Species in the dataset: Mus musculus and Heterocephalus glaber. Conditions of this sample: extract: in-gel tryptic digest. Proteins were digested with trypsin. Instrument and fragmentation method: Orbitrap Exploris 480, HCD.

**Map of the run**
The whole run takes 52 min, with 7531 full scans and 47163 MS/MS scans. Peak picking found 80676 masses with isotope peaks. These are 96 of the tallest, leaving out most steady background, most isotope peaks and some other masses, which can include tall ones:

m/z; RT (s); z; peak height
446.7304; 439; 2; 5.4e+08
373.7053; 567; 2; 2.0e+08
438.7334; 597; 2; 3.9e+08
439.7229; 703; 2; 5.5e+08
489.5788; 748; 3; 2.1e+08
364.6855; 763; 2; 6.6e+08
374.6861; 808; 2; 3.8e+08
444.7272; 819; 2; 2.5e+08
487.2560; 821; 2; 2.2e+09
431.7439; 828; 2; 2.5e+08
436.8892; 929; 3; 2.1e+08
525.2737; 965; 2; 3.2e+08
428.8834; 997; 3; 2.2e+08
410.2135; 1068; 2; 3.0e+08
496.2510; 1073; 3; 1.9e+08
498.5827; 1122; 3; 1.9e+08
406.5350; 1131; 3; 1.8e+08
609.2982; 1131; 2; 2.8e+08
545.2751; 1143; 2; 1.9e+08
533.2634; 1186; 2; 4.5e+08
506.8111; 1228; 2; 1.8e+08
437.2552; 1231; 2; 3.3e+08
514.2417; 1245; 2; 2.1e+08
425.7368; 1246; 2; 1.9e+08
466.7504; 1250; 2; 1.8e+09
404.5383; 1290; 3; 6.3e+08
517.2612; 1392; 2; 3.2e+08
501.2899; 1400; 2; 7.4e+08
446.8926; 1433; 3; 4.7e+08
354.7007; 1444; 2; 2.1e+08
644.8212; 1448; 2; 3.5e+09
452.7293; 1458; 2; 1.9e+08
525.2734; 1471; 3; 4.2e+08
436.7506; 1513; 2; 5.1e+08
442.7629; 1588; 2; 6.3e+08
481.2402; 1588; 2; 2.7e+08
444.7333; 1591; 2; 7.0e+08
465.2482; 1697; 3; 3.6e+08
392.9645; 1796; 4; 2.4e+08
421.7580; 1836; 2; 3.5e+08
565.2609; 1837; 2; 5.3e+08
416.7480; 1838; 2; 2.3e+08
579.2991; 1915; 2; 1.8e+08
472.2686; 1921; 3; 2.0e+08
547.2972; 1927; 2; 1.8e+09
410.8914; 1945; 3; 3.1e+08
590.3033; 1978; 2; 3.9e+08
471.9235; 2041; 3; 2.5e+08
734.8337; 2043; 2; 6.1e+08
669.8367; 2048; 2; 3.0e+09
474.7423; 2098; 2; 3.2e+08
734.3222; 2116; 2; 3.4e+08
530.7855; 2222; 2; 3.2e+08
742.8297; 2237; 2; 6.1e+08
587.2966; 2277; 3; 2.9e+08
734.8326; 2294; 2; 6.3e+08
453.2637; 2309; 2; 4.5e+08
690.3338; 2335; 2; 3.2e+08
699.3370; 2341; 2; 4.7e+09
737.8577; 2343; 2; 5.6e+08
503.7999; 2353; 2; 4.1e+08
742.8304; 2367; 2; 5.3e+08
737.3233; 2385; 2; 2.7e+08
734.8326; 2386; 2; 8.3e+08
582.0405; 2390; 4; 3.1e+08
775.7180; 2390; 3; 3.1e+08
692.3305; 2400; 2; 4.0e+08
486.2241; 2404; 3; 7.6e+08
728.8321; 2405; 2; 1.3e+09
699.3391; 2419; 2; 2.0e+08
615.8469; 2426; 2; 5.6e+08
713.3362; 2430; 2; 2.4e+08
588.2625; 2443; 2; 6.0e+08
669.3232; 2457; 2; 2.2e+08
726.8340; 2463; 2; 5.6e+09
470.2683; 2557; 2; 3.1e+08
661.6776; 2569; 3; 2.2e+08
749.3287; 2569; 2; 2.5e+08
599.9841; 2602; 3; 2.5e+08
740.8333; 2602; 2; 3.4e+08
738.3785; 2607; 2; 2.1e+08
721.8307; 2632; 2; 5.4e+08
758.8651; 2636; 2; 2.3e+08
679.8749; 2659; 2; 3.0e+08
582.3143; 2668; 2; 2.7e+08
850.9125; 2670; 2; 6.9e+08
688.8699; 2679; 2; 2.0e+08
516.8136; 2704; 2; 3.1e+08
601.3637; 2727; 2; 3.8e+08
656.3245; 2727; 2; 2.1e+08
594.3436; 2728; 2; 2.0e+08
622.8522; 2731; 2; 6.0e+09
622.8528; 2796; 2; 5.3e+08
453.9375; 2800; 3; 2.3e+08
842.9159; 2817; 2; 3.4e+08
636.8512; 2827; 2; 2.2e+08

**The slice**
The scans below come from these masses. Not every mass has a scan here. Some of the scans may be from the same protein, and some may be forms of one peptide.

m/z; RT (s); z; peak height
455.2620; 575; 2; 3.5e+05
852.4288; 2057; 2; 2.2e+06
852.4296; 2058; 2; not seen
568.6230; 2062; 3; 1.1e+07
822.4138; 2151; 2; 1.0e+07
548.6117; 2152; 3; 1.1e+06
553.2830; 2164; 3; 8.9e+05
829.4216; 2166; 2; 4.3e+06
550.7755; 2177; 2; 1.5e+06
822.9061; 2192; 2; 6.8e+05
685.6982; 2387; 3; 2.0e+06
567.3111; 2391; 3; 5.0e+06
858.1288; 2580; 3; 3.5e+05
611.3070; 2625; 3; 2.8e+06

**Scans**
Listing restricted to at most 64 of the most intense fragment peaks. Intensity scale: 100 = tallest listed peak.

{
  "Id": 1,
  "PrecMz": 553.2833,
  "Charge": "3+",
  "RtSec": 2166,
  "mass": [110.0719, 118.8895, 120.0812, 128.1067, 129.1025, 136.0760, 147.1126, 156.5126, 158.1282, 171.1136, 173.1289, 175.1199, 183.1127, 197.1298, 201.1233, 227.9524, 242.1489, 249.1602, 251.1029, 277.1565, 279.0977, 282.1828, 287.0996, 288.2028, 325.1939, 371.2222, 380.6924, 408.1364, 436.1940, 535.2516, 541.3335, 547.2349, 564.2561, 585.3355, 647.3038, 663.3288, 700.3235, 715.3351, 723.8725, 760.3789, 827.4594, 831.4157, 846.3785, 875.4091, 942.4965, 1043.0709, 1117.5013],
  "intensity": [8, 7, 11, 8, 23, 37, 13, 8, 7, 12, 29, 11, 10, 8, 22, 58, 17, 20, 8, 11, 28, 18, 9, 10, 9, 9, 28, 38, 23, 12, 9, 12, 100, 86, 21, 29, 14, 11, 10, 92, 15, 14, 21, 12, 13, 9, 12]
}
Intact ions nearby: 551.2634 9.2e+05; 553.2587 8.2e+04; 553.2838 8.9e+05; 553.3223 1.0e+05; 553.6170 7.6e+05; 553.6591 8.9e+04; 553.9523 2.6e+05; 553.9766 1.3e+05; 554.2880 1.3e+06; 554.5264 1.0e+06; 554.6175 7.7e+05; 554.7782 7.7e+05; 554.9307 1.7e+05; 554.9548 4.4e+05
Putative peptide: VTVAGLAGNDPVQC(+71.04)SR
How sure: 75%
Source protein: Parkinson disease protein 7 homolog (Park7, G5C551, Heterocephalus glaber), if the peptide is right
Peak annotations:
  175.1199 y1
  436.1940 y3
  564.2561 y4
  663.3288 y5
  760.3789 y6
  380.6924 y6^2
  875.4091 y7
  1117.5013 y10
  201.1233 b2
  371.2222 b4
  541.3335 b6
  547.2349 y4-NH3
  183.1127 b2-H2O
  282.1828 b3-H2O
  173.1289 a2
  171.1136 int VA
  197.1298 int PV
  242.1489 int AGL
  287.0996 int GND

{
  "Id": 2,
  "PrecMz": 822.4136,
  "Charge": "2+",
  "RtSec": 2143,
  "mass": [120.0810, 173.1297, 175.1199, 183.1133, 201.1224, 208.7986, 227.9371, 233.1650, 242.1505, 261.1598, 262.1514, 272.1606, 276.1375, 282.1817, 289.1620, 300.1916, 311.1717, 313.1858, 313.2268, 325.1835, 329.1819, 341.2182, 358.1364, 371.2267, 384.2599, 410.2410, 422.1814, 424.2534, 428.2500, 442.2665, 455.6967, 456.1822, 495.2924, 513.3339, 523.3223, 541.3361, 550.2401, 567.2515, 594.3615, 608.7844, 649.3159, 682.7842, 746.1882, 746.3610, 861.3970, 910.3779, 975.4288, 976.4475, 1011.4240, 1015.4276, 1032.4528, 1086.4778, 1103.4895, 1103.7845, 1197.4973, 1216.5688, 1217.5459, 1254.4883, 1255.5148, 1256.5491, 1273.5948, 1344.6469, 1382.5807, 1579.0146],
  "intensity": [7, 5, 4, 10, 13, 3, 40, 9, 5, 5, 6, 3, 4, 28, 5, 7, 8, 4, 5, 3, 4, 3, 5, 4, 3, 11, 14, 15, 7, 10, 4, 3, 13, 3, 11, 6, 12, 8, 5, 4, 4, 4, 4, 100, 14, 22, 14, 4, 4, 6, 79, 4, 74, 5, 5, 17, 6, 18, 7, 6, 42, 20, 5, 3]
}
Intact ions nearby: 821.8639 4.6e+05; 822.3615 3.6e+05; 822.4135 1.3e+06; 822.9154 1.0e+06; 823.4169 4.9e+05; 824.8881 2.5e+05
Putative peptide: VTVAGLAGNDPVQC(+57.02)SR
How sure: 99%
Source protein: Parkinson disease protein 7 homolog (Park7, G5C551, Heterocephalus glaber)
Peak annotations:
  175.1199 y1
  262.1514 y2
  422.1814 y3
  550.2401 y4
  649.3159 y5
  746.3610 y6
  861.3970 y7
  975.4288 y8
  1032.4528 y9
  1103.4895 y10
  1216.5688 y11
  608.7844 y11^2
  1273.5948 y12
  1344.6469 y13
  201.1224 b2
  300.1916 b3
  371.2267 b4
  428.2500 b5
  541.3361 b6
  1015.4276 y9-NH3
  1086.4778 y10-NH3
  183.1133 b2-H2O
  282.1817 b3-H2O
  410.2410 b5-H2O
  523.3223 b6-H2O
  594.3615 b7-H2O
  173.1297 a2
  242.1505 int AGL
  272.1606 int TVA
  313.1858 int AGLA
  329.1819 int TVAG
  341.2182 int VAGL
  358.1364 int AGND
Apparently also in the isolation window: IFQGGETPMDYDGGR (2+, m/z 821.87): b2 261.1598, y3 289.1620, y5 567.2515, y8 910.3779, y9 1011.4240

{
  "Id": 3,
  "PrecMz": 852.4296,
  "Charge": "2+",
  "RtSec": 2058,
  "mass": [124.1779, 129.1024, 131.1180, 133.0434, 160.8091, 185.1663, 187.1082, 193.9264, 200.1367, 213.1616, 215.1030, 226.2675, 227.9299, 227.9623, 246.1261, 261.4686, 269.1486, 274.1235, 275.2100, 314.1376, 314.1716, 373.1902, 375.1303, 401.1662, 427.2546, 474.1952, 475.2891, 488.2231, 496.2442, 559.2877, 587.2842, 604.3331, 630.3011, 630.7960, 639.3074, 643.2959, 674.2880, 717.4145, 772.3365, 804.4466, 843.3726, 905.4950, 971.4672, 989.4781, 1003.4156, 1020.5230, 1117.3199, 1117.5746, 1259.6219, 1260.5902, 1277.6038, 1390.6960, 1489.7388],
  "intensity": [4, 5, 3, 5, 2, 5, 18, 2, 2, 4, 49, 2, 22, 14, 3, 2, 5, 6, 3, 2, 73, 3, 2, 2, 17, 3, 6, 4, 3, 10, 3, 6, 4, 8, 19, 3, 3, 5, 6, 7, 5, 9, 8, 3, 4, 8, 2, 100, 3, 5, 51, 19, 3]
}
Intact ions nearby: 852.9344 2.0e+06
Putative peptide: DVVIC(+57.02)PDTSLEEAKK
How sure: 99%
Source protein: Parkinson disease protein 7 homolog (Park7, G5C551, Heterocephalus glaber)
Peak annotations:
  275.2100 y2
  475.2891 y4
  604.3331 y5
  717.4145 y6
  804.4466 y7
  905.4950 y8
  1020.5230 y9
  1117.5746 y10
  559.2877 y10^2
  1277.6038 y11
  639.3074 y11^2
  1390.6960 y12
  215.1030 b2
  314.1716 b3
  427.2546 b4
  587.2842 b5
  129.1024 y1-H2O
  1260.5902 y11-NH3
  630.3011 y11-H2O^2
  630.7960 y11-NH3^2
  187.1082 a2
  185.1663 int VI-CO
  213.1616 int VI
  246.1261 int IC(+57.02)-CO
  274.1235 int IC(+57.02)
  314.1376 int PDT
  373.1902 int VIC(+57.02)
  401.1662 int PDTS
  643.2959 int PDTSLE
  133.0434 immonium C(cam)

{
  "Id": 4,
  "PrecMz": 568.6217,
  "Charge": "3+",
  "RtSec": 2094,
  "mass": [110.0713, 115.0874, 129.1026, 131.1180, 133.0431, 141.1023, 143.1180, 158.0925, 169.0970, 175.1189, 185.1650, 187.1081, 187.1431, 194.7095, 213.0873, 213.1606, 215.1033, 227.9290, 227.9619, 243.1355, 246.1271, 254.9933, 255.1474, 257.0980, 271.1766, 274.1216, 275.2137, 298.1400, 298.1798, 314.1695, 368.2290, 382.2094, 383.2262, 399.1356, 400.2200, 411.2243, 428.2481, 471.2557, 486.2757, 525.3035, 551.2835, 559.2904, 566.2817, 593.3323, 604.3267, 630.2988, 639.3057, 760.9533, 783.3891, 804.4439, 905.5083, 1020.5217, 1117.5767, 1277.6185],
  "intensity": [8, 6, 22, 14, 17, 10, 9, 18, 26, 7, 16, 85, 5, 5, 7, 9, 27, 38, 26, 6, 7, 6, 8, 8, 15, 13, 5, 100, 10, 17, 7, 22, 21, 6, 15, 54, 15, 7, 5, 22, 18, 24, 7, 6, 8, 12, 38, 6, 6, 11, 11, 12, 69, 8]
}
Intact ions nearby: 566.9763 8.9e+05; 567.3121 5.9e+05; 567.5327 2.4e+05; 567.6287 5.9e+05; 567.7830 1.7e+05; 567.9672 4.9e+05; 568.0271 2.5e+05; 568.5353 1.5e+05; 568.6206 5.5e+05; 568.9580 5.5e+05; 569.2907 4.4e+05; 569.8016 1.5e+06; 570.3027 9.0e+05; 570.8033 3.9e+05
Same neutral mass as scan 3, in a different charge state. The peaks in common include that scan's y5, y7, y8, y9, y10, y10^2, y11 and y11^2.
Putative peptide: DVVIC(+57.02)PDTSLEEAKK
How sure: 99%
Source protein: Parkinson disease protein 7 homolog (Park7, G5C551, Heterocephalus glaber)
Peak annotations:
  604.3267 y5
  804.4439 y7
  905.5083 y8
  1020.5217 y9
  1117.5767 y10
  559.2904 y10^2
  1277.6185 y11
  639.3057 y11^2
  215.1033 b2
  314.1695 b3
  129.1026 y1-H2O
  630.2988 y11-H2O^2
  187.1081 a2
  133.0431 immonium C(cam)

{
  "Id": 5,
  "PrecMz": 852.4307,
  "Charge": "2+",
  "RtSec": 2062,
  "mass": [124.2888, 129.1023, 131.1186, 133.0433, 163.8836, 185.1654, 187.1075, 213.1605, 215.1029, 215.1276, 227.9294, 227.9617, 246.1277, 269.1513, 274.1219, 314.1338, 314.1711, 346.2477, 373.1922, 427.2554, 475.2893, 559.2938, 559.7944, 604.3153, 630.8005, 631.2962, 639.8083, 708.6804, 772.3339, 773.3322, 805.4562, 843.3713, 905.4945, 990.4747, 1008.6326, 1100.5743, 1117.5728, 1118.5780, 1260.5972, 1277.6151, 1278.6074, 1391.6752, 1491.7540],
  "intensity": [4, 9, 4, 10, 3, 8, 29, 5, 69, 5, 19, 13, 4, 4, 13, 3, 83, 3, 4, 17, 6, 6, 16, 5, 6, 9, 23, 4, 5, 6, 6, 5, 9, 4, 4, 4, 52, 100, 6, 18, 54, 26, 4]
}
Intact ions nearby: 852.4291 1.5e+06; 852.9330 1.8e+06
Same precursor as scan 3 and at about the same time. The peaks in common include scan 3's b2, b3, b4, y4, y8, y10, y10^2 and y11.
Putative peptide: DVVIC(+57.02)PDTSLEEAKK
How sure: 99%
Source protein: Parkinson disease protein 7 homolog (Park7, G5C551, Heterocephalus glaber)
Peak annotations:
  346.2477 y3
  475.2893 y4
  905.4945 y8
  1117.5728 y10
  559.2938 y10^2
  1277.6151 y11
  215.1029 b2
  314.1711 b3
  427.2554 b4
  129.1023 y1-H2O
  630.8005 y11-NH3^2
  187.1075 a2
  185.1654 int VI-CO
  213.1605 int VI
  246.1277 int IC(+57.02)-CO
  274.1219 int IC(+57.02)
  314.1338 int PDT
  373.1922 int VIC(+57.02)
  133.0433 immonium C(cam)
  631.2962 y11-NH3^2 iso1

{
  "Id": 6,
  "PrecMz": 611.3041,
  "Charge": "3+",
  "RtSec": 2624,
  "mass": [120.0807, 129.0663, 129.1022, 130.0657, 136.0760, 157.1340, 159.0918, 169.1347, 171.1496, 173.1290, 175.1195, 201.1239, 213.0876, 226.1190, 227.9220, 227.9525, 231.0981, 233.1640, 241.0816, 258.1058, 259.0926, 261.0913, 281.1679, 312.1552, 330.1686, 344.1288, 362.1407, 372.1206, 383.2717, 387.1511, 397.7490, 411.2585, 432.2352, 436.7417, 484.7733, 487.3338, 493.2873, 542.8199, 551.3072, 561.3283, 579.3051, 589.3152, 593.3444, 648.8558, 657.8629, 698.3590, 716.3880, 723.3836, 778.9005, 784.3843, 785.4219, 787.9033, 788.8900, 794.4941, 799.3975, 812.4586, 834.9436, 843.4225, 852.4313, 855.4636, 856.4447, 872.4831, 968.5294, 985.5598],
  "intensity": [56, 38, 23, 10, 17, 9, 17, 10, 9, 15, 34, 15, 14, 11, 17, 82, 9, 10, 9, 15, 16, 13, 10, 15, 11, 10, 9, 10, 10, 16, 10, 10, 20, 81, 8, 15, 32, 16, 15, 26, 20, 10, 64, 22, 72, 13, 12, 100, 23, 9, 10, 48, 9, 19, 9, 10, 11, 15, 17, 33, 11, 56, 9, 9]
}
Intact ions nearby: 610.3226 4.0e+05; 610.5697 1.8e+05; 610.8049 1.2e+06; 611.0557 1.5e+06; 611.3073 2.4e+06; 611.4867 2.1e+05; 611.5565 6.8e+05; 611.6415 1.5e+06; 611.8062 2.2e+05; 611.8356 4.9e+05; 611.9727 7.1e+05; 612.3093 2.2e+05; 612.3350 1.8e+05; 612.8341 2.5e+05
Putative peptide: GAEEMETVIPVDVMRR
How sure: 90%
Source protein: Parkinson disease protein 7 homolog (Park7, G5C551, Heterocephalus glaber)
Peak annotations:
  175.1195 y1
  561.3283 y4
  281.1679 y4^2
  872.4831 y7
  436.7417 y7^2
  985.5598 y8
  493.2873 y8^2
  542.8199 y9^2
  593.3444 y10^2
  657.8629 y11^2
  723.3836 y12^2
  787.9033 y13^2
  852.4313 y14^2
  129.0663 b2
  258.1058 b3
  387.1511 b4
  330.1686 y5-NH3^2
  855.4636 y7-NH3
  968.5294 y8-NH3
  484.7733 y8-NH3^2
  648.8558 y11-H2O^2
  778.9005 y13-H2O^2
  843.4225 y14-H2O^2
  173.1290 int TV-CO
  201.1239 int TV
  213.0876 int ET-H2O
  231.0981 int ET
  241.0816 int EE-H2O
  259.0926 int EE
  261.0913 int EM
  312.1552 int PVD
  344.1288 int MET-H2O
  362.1407 int MET
  411.2585 int TVIP

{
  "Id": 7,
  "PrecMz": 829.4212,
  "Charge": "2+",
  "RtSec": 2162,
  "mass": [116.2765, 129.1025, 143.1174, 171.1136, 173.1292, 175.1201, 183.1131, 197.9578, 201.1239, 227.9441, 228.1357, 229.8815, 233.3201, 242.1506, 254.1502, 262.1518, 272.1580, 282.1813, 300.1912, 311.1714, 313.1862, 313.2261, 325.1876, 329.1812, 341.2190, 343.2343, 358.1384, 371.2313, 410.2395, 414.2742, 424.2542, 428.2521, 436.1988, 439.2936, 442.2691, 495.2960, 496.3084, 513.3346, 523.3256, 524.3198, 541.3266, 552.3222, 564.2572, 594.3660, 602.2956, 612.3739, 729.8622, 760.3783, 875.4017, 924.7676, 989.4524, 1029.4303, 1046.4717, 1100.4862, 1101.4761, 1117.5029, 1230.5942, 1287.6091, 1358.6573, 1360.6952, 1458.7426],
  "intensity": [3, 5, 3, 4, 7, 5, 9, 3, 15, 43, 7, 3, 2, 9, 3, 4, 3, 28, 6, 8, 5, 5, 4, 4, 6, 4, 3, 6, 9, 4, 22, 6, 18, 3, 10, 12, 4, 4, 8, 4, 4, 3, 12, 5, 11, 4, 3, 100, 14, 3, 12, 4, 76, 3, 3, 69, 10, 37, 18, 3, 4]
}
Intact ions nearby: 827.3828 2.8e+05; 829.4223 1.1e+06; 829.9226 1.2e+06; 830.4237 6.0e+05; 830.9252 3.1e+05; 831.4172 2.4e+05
Compared with scan 2, the neutral mass is about 14.02 Da heavier. Recurring here: scan 2's b2, b3, b4, b5, y1 and y2. Shifted by that mass: that scan's y3 to 436.1988, y4 to 564.2572, y6 to 760.3783, y7 to 875.4017, y8 to 989.4524.
Putative peptide: VTVAGLAGNDPVQC(+71.04)SR
How sure: 90%
Source protein: Parkinson disease protein 7 homolog (Park7, G5C551, Heterocephalus glaber)
Peak annotations:
  175.1201 y1
  262.1518 y2
  436.1988 y3
  564.2572 y4
  760.3783 y6
  875.4017 y7
  989.4524 y8
  1046.4717 y9
  1117.5029 y10
  1230.5942 y11
  1287.6091 y12
  1358.6573 y13
  201.1239 b2
  300.1912 b3
  371.2313 b4
  428.2521 b5
  612.3739 b7
  1100.4862 y10-NH3
  183.1131 b2-H2O
  282.1813 b3-H2O
  410.2395 b5-H2O
  523.3256 b6-H2O
  594.3660 b7-H2O
  173.1292 a2
  343.2343 a4
  143.1174 int VA-CO
  171.1136 int VA
  228.1357 int VQ
  242.1506 int AGL
  313.1862 int AGLA
  325.1876 int PVQ
  329.1812 int TVAG
  341.2190 int VAGL
  358.1384 int AGND

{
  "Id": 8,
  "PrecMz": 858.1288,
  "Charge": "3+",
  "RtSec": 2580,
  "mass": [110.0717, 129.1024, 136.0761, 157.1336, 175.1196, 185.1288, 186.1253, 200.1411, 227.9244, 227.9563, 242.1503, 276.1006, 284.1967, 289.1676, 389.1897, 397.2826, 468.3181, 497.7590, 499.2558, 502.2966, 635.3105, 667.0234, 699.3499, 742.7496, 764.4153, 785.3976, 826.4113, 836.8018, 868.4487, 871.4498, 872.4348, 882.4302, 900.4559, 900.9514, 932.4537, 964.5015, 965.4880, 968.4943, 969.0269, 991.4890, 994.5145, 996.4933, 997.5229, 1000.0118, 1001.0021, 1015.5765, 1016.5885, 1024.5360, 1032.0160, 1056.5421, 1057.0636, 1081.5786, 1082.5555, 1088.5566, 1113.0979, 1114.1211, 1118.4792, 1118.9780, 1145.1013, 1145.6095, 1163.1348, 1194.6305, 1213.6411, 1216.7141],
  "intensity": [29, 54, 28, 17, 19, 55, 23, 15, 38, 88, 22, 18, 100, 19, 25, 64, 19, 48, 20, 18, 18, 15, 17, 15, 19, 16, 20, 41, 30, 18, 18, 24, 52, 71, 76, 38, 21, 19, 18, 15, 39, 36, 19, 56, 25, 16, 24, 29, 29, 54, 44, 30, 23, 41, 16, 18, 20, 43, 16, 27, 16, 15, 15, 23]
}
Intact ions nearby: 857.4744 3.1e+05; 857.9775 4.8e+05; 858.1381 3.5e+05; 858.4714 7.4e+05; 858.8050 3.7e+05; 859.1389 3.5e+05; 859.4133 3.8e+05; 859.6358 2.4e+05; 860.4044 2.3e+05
Putative peptide: ALVILAKGAEEM(+15.99)ETVIPVDVM(+15.99)RR
How sure: 90%
Source protein: Parkinson disease protein 7 homolog (Park7, G5C551, Heterocephalus glaber)
Peak annotations:
  175.1196 y1
  289.1676 y4^2
  932.4537 y16^2
  996.4933 y17^2
  1032.0160 y18^2
  1088.5566 y19^2
  1145.1013 y20^2
  1194.6305 y21^2
  185.1288 b2
  284.1967 b3
  397.2826 b4
  871.4498 y7-NH3
  900.4559 y16-CH4SO^2
  964.5015 y17-CH4SO^2
  1000.0118 y18-CH4SO^2
  1113.0979 y20-CH4SO^2
  157.1336 a2
  836.8018 prec-CH4SO^3
  900.9514 y16-CH4SO^2 iso1
  1145.6095 y20^2 iso1

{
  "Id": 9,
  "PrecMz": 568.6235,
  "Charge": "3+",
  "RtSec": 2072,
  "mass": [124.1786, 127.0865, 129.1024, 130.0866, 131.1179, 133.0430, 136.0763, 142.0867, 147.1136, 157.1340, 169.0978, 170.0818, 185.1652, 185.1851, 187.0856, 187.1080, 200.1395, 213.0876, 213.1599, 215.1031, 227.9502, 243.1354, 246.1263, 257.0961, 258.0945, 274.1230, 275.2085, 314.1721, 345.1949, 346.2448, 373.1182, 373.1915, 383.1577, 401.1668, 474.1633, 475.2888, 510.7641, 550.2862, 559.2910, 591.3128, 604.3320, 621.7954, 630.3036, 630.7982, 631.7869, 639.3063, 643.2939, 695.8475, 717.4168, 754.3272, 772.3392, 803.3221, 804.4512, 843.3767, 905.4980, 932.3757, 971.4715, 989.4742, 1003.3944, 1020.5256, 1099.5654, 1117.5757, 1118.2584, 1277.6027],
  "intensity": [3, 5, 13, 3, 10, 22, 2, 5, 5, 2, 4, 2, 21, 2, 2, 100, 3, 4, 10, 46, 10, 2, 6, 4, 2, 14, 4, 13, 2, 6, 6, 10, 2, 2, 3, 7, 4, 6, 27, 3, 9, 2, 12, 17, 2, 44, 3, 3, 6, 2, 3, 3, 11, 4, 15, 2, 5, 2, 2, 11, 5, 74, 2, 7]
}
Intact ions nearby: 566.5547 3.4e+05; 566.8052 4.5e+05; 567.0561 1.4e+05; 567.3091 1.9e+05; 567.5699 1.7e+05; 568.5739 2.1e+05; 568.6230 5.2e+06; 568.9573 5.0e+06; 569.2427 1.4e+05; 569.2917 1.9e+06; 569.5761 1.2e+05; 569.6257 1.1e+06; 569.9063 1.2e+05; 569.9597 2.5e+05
Same neutral mass as scan 5, at another charge and at about the same time. The peaks in common include that scan's b2, b3, y3, y4, y8, y10, y10^2 and y11.
Putative peptide: DVVIC(+57.02)PDTSLEEAKK
How sure: 99%
Source protein: Parkinson disease protein 7 homolog (Park7, G5C551, Heterocephalus glaber)
Peak annotations:
  147.1136 y1
  275.2085 y2
  346.2448 y3
  475.2888 y4
  604.3320 y5
  717.4168 y6
  804.4512 y7
  905.4980 y8
  1020.5256 y9
  510.7641 y9^2
  1117.5757 y10
  559.2910 y10^2
  1277.6027 y11
  639.3063 y11^2
  695.8475 y12^2
  215.1031 b2
  314.1721 b3
  129.1024 y1-H2O
  130.0866 y1-NH3
  1099.5654 y10-H2O
  550.2862 y10-H2O^2
  630.3036 y11-H2O^2
  630.7982 y11-NH3^2
  187.1080 a2
  185.1652 int VI-CO
  200.1395 int AK
  213.0876 int PD
  213.1599 int VI
  243.1354 int LE
  246.1263 int IC(+57.02)-CO
  274.1230 int IC(+57.02)
  373.1182 int C(+57.02)PD
  373.1915 int VIC(+57.02)
  401.1668 int PDTS
  474.1633 int C(+57.02)PDT
  643.2939 int PDTSLE
  133.0430 immonium C(cam)

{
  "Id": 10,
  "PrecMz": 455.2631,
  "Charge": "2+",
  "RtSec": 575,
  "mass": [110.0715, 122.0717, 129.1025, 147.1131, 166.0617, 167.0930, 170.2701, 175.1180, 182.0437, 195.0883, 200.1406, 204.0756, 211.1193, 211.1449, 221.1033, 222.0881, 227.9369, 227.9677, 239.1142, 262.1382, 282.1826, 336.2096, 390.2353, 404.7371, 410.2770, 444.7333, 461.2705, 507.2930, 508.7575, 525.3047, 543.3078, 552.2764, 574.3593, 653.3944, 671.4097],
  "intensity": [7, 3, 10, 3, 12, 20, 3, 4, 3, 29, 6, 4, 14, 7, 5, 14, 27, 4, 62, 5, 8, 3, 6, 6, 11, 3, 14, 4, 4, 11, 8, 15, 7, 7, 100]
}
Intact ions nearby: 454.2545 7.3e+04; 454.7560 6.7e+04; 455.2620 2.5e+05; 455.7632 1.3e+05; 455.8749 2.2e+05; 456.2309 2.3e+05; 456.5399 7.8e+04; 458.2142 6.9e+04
Putative peptide: THPLAKDK
How sure: 99%
Source protein: Parkinson disease protein 7 homolog (Park7, G5C551, Heterocephalus glaber)
Peak annotations:
  147.1131 y1
  262.1382 y2
  390.2353 y3
  461.2705 y4
  574.3593 y5
  671.4097 y6
  336.2096 y6^2
  404.7371 y7^2
  239.1142 b2
  129.1025 y1-H2O
  653.3944 y6-H2O
  221.1033 b2-H2O
  211.1193 a2
  200.1406 int AK
  211.1449 int PL
  282.1826 int PLA
  410.2770 int PLAK
  525.3047 int PLAKD
  110.0715 immonium H

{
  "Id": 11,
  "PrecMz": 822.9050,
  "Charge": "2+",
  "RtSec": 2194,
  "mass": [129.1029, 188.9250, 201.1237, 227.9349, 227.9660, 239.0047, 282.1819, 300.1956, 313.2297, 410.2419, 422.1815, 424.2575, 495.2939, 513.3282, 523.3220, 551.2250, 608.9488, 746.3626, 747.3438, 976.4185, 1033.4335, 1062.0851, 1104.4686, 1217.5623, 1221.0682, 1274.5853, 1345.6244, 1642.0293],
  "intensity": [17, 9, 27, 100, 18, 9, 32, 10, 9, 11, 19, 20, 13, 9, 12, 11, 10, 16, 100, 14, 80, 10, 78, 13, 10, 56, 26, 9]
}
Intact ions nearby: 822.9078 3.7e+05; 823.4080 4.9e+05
Compared with scan 2, the neutral mass is about 0.98 Da heavier. Shared peaks include that scan's b2, b3 and y3. Shifted by that mass: scan 2's y4 to 551.2250, y6 to 747.3438, y8 to 976.4185, y9 to 1033.4335, y10 to 1104.4686.
Putative peptide: VTVAGLAGNDPVQ(+0.98)C(+57.02)SR
How sure: 98%
Source protein: Parkinson disease protein 7 homolog (Park7, G5C551, Heterocephalus glaber)
Peak annotations:
  422.1815 y3
  551.2250 y4
  747.3438 y6
  976.4185 y8
  1033.4335 y9
  1104.4686 y10
  1217.5623 y11
  1274.5853 y12
  1345.6244 y13
  201.1237 b2
  300.1956 b3
  282.1819 b3-H2O
  410.2419 b5-H2O
  523.3220 b6-H2O

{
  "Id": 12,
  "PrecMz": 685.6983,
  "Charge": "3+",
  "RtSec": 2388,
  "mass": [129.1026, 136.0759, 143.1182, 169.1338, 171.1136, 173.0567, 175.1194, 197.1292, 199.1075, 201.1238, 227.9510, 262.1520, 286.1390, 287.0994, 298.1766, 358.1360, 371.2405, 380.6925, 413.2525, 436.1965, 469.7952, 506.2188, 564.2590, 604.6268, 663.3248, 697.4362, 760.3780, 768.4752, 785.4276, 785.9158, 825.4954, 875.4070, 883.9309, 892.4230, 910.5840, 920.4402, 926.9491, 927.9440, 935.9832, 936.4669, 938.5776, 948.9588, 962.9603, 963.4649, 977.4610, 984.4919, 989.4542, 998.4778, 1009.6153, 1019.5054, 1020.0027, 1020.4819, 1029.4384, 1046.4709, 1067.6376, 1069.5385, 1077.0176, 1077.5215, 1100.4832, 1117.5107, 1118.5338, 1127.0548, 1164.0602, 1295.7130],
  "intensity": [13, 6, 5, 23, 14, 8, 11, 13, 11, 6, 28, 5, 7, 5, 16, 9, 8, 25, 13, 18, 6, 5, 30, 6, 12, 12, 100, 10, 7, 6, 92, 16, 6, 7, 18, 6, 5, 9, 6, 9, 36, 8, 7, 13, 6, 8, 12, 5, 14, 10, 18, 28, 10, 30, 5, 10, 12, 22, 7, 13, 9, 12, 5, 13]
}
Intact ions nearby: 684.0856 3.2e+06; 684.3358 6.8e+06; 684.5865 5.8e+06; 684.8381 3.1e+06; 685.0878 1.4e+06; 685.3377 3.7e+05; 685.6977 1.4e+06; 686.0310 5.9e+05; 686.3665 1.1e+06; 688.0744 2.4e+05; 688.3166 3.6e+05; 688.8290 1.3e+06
Against scan 7, this peptide measures about 397.25 Da heavier. The peaks in common include scan 7's y2, y3, y4, y6, y7, y8, y9 and y10. Shifted by that mass: that scan's b3 to 697.4362 (b7 here), b4 to 768.4752 (b8 here), b5 to 825.4954 (b9 here), b7 to 1009.6153 (b11 here).
Putative peptide: AGIRVTVAGLAGNDPVQC(+71.04)SR
How sure: 90%
Source protein: Parkinson disease protein 7 homolog (Park7, G5C551, Heterocephalus glaber)
Peak annotations:
  175.1194 y1
  262.1520 y2
  436.1965 y3
  564.2590 y4
  663.3248 y5
  760.3780 y6
  380.6925 y6^2
  875.4070 y7
  989.4542 y8
  1046.4709 y9
  1117.5107 y10
  697.4362 b7
  768.4752 b8
  825.4954 b9
  413.2525 b9^2
  938.5776 b10
  469.7952 b10^2
  1009.6153 b11
  1295.7130 b14
  1029.4384 y9-NH3
  1100.4832 y10-NH3
  910.5840 a10
  143.1182 int GI-CO
  169.1338 int PV-CO
  171.1136 int GI
  197.1292 int PV
  201.1238 int VT
  287.0994 int GND
  358.1360 int AGND

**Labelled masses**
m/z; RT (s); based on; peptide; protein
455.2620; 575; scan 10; THPLAKDK; Park7
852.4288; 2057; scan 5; DVVIC(+57.02)PDTSLEEAKK; Park7
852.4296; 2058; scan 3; DVVIC(+57.02)PDTSLEEAKK; Park7
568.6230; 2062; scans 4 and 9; DVVIC(+57.02)PDTSLEEAKK; Park7
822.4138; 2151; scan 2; VTVAGLAGNDPVQC(+57.02)SR; Park7
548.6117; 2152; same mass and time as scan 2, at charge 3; VTVAGLAGNDPVQC(+57.02)SR; Park7
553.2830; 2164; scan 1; VTVAGLAGNDPVQC(+71.04)SR (uncertain); Park7, if the peptide is right
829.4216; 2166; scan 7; VTVAGLAGNDPVQC(+71.04)SR; Park7
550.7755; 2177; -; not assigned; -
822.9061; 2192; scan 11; VTVAGLAGNDPVQ(+0.98)C(+57.02)SR; Park7
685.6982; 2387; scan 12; AGIRVTVAGLAGNDPVQC(+71.04)SR; Park7
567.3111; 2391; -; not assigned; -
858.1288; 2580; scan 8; ALVILAKGAEEM(+15.99)ETVIPVDVM(+15.99)RR; Park7
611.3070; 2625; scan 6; GAEEMETVIPVDVMRR; Park7

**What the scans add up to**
- Scans 2, 3, 4, 5, 6, 7, 8, 9, 10, 11 and 12: 6 peptides of Parkinson disease protein 7 homolog (Park7, G5C551, Heterocephalus glaber). These scans cover residues 6-63 and 125-132 of its 189 residues. Scan 1 may belong here too.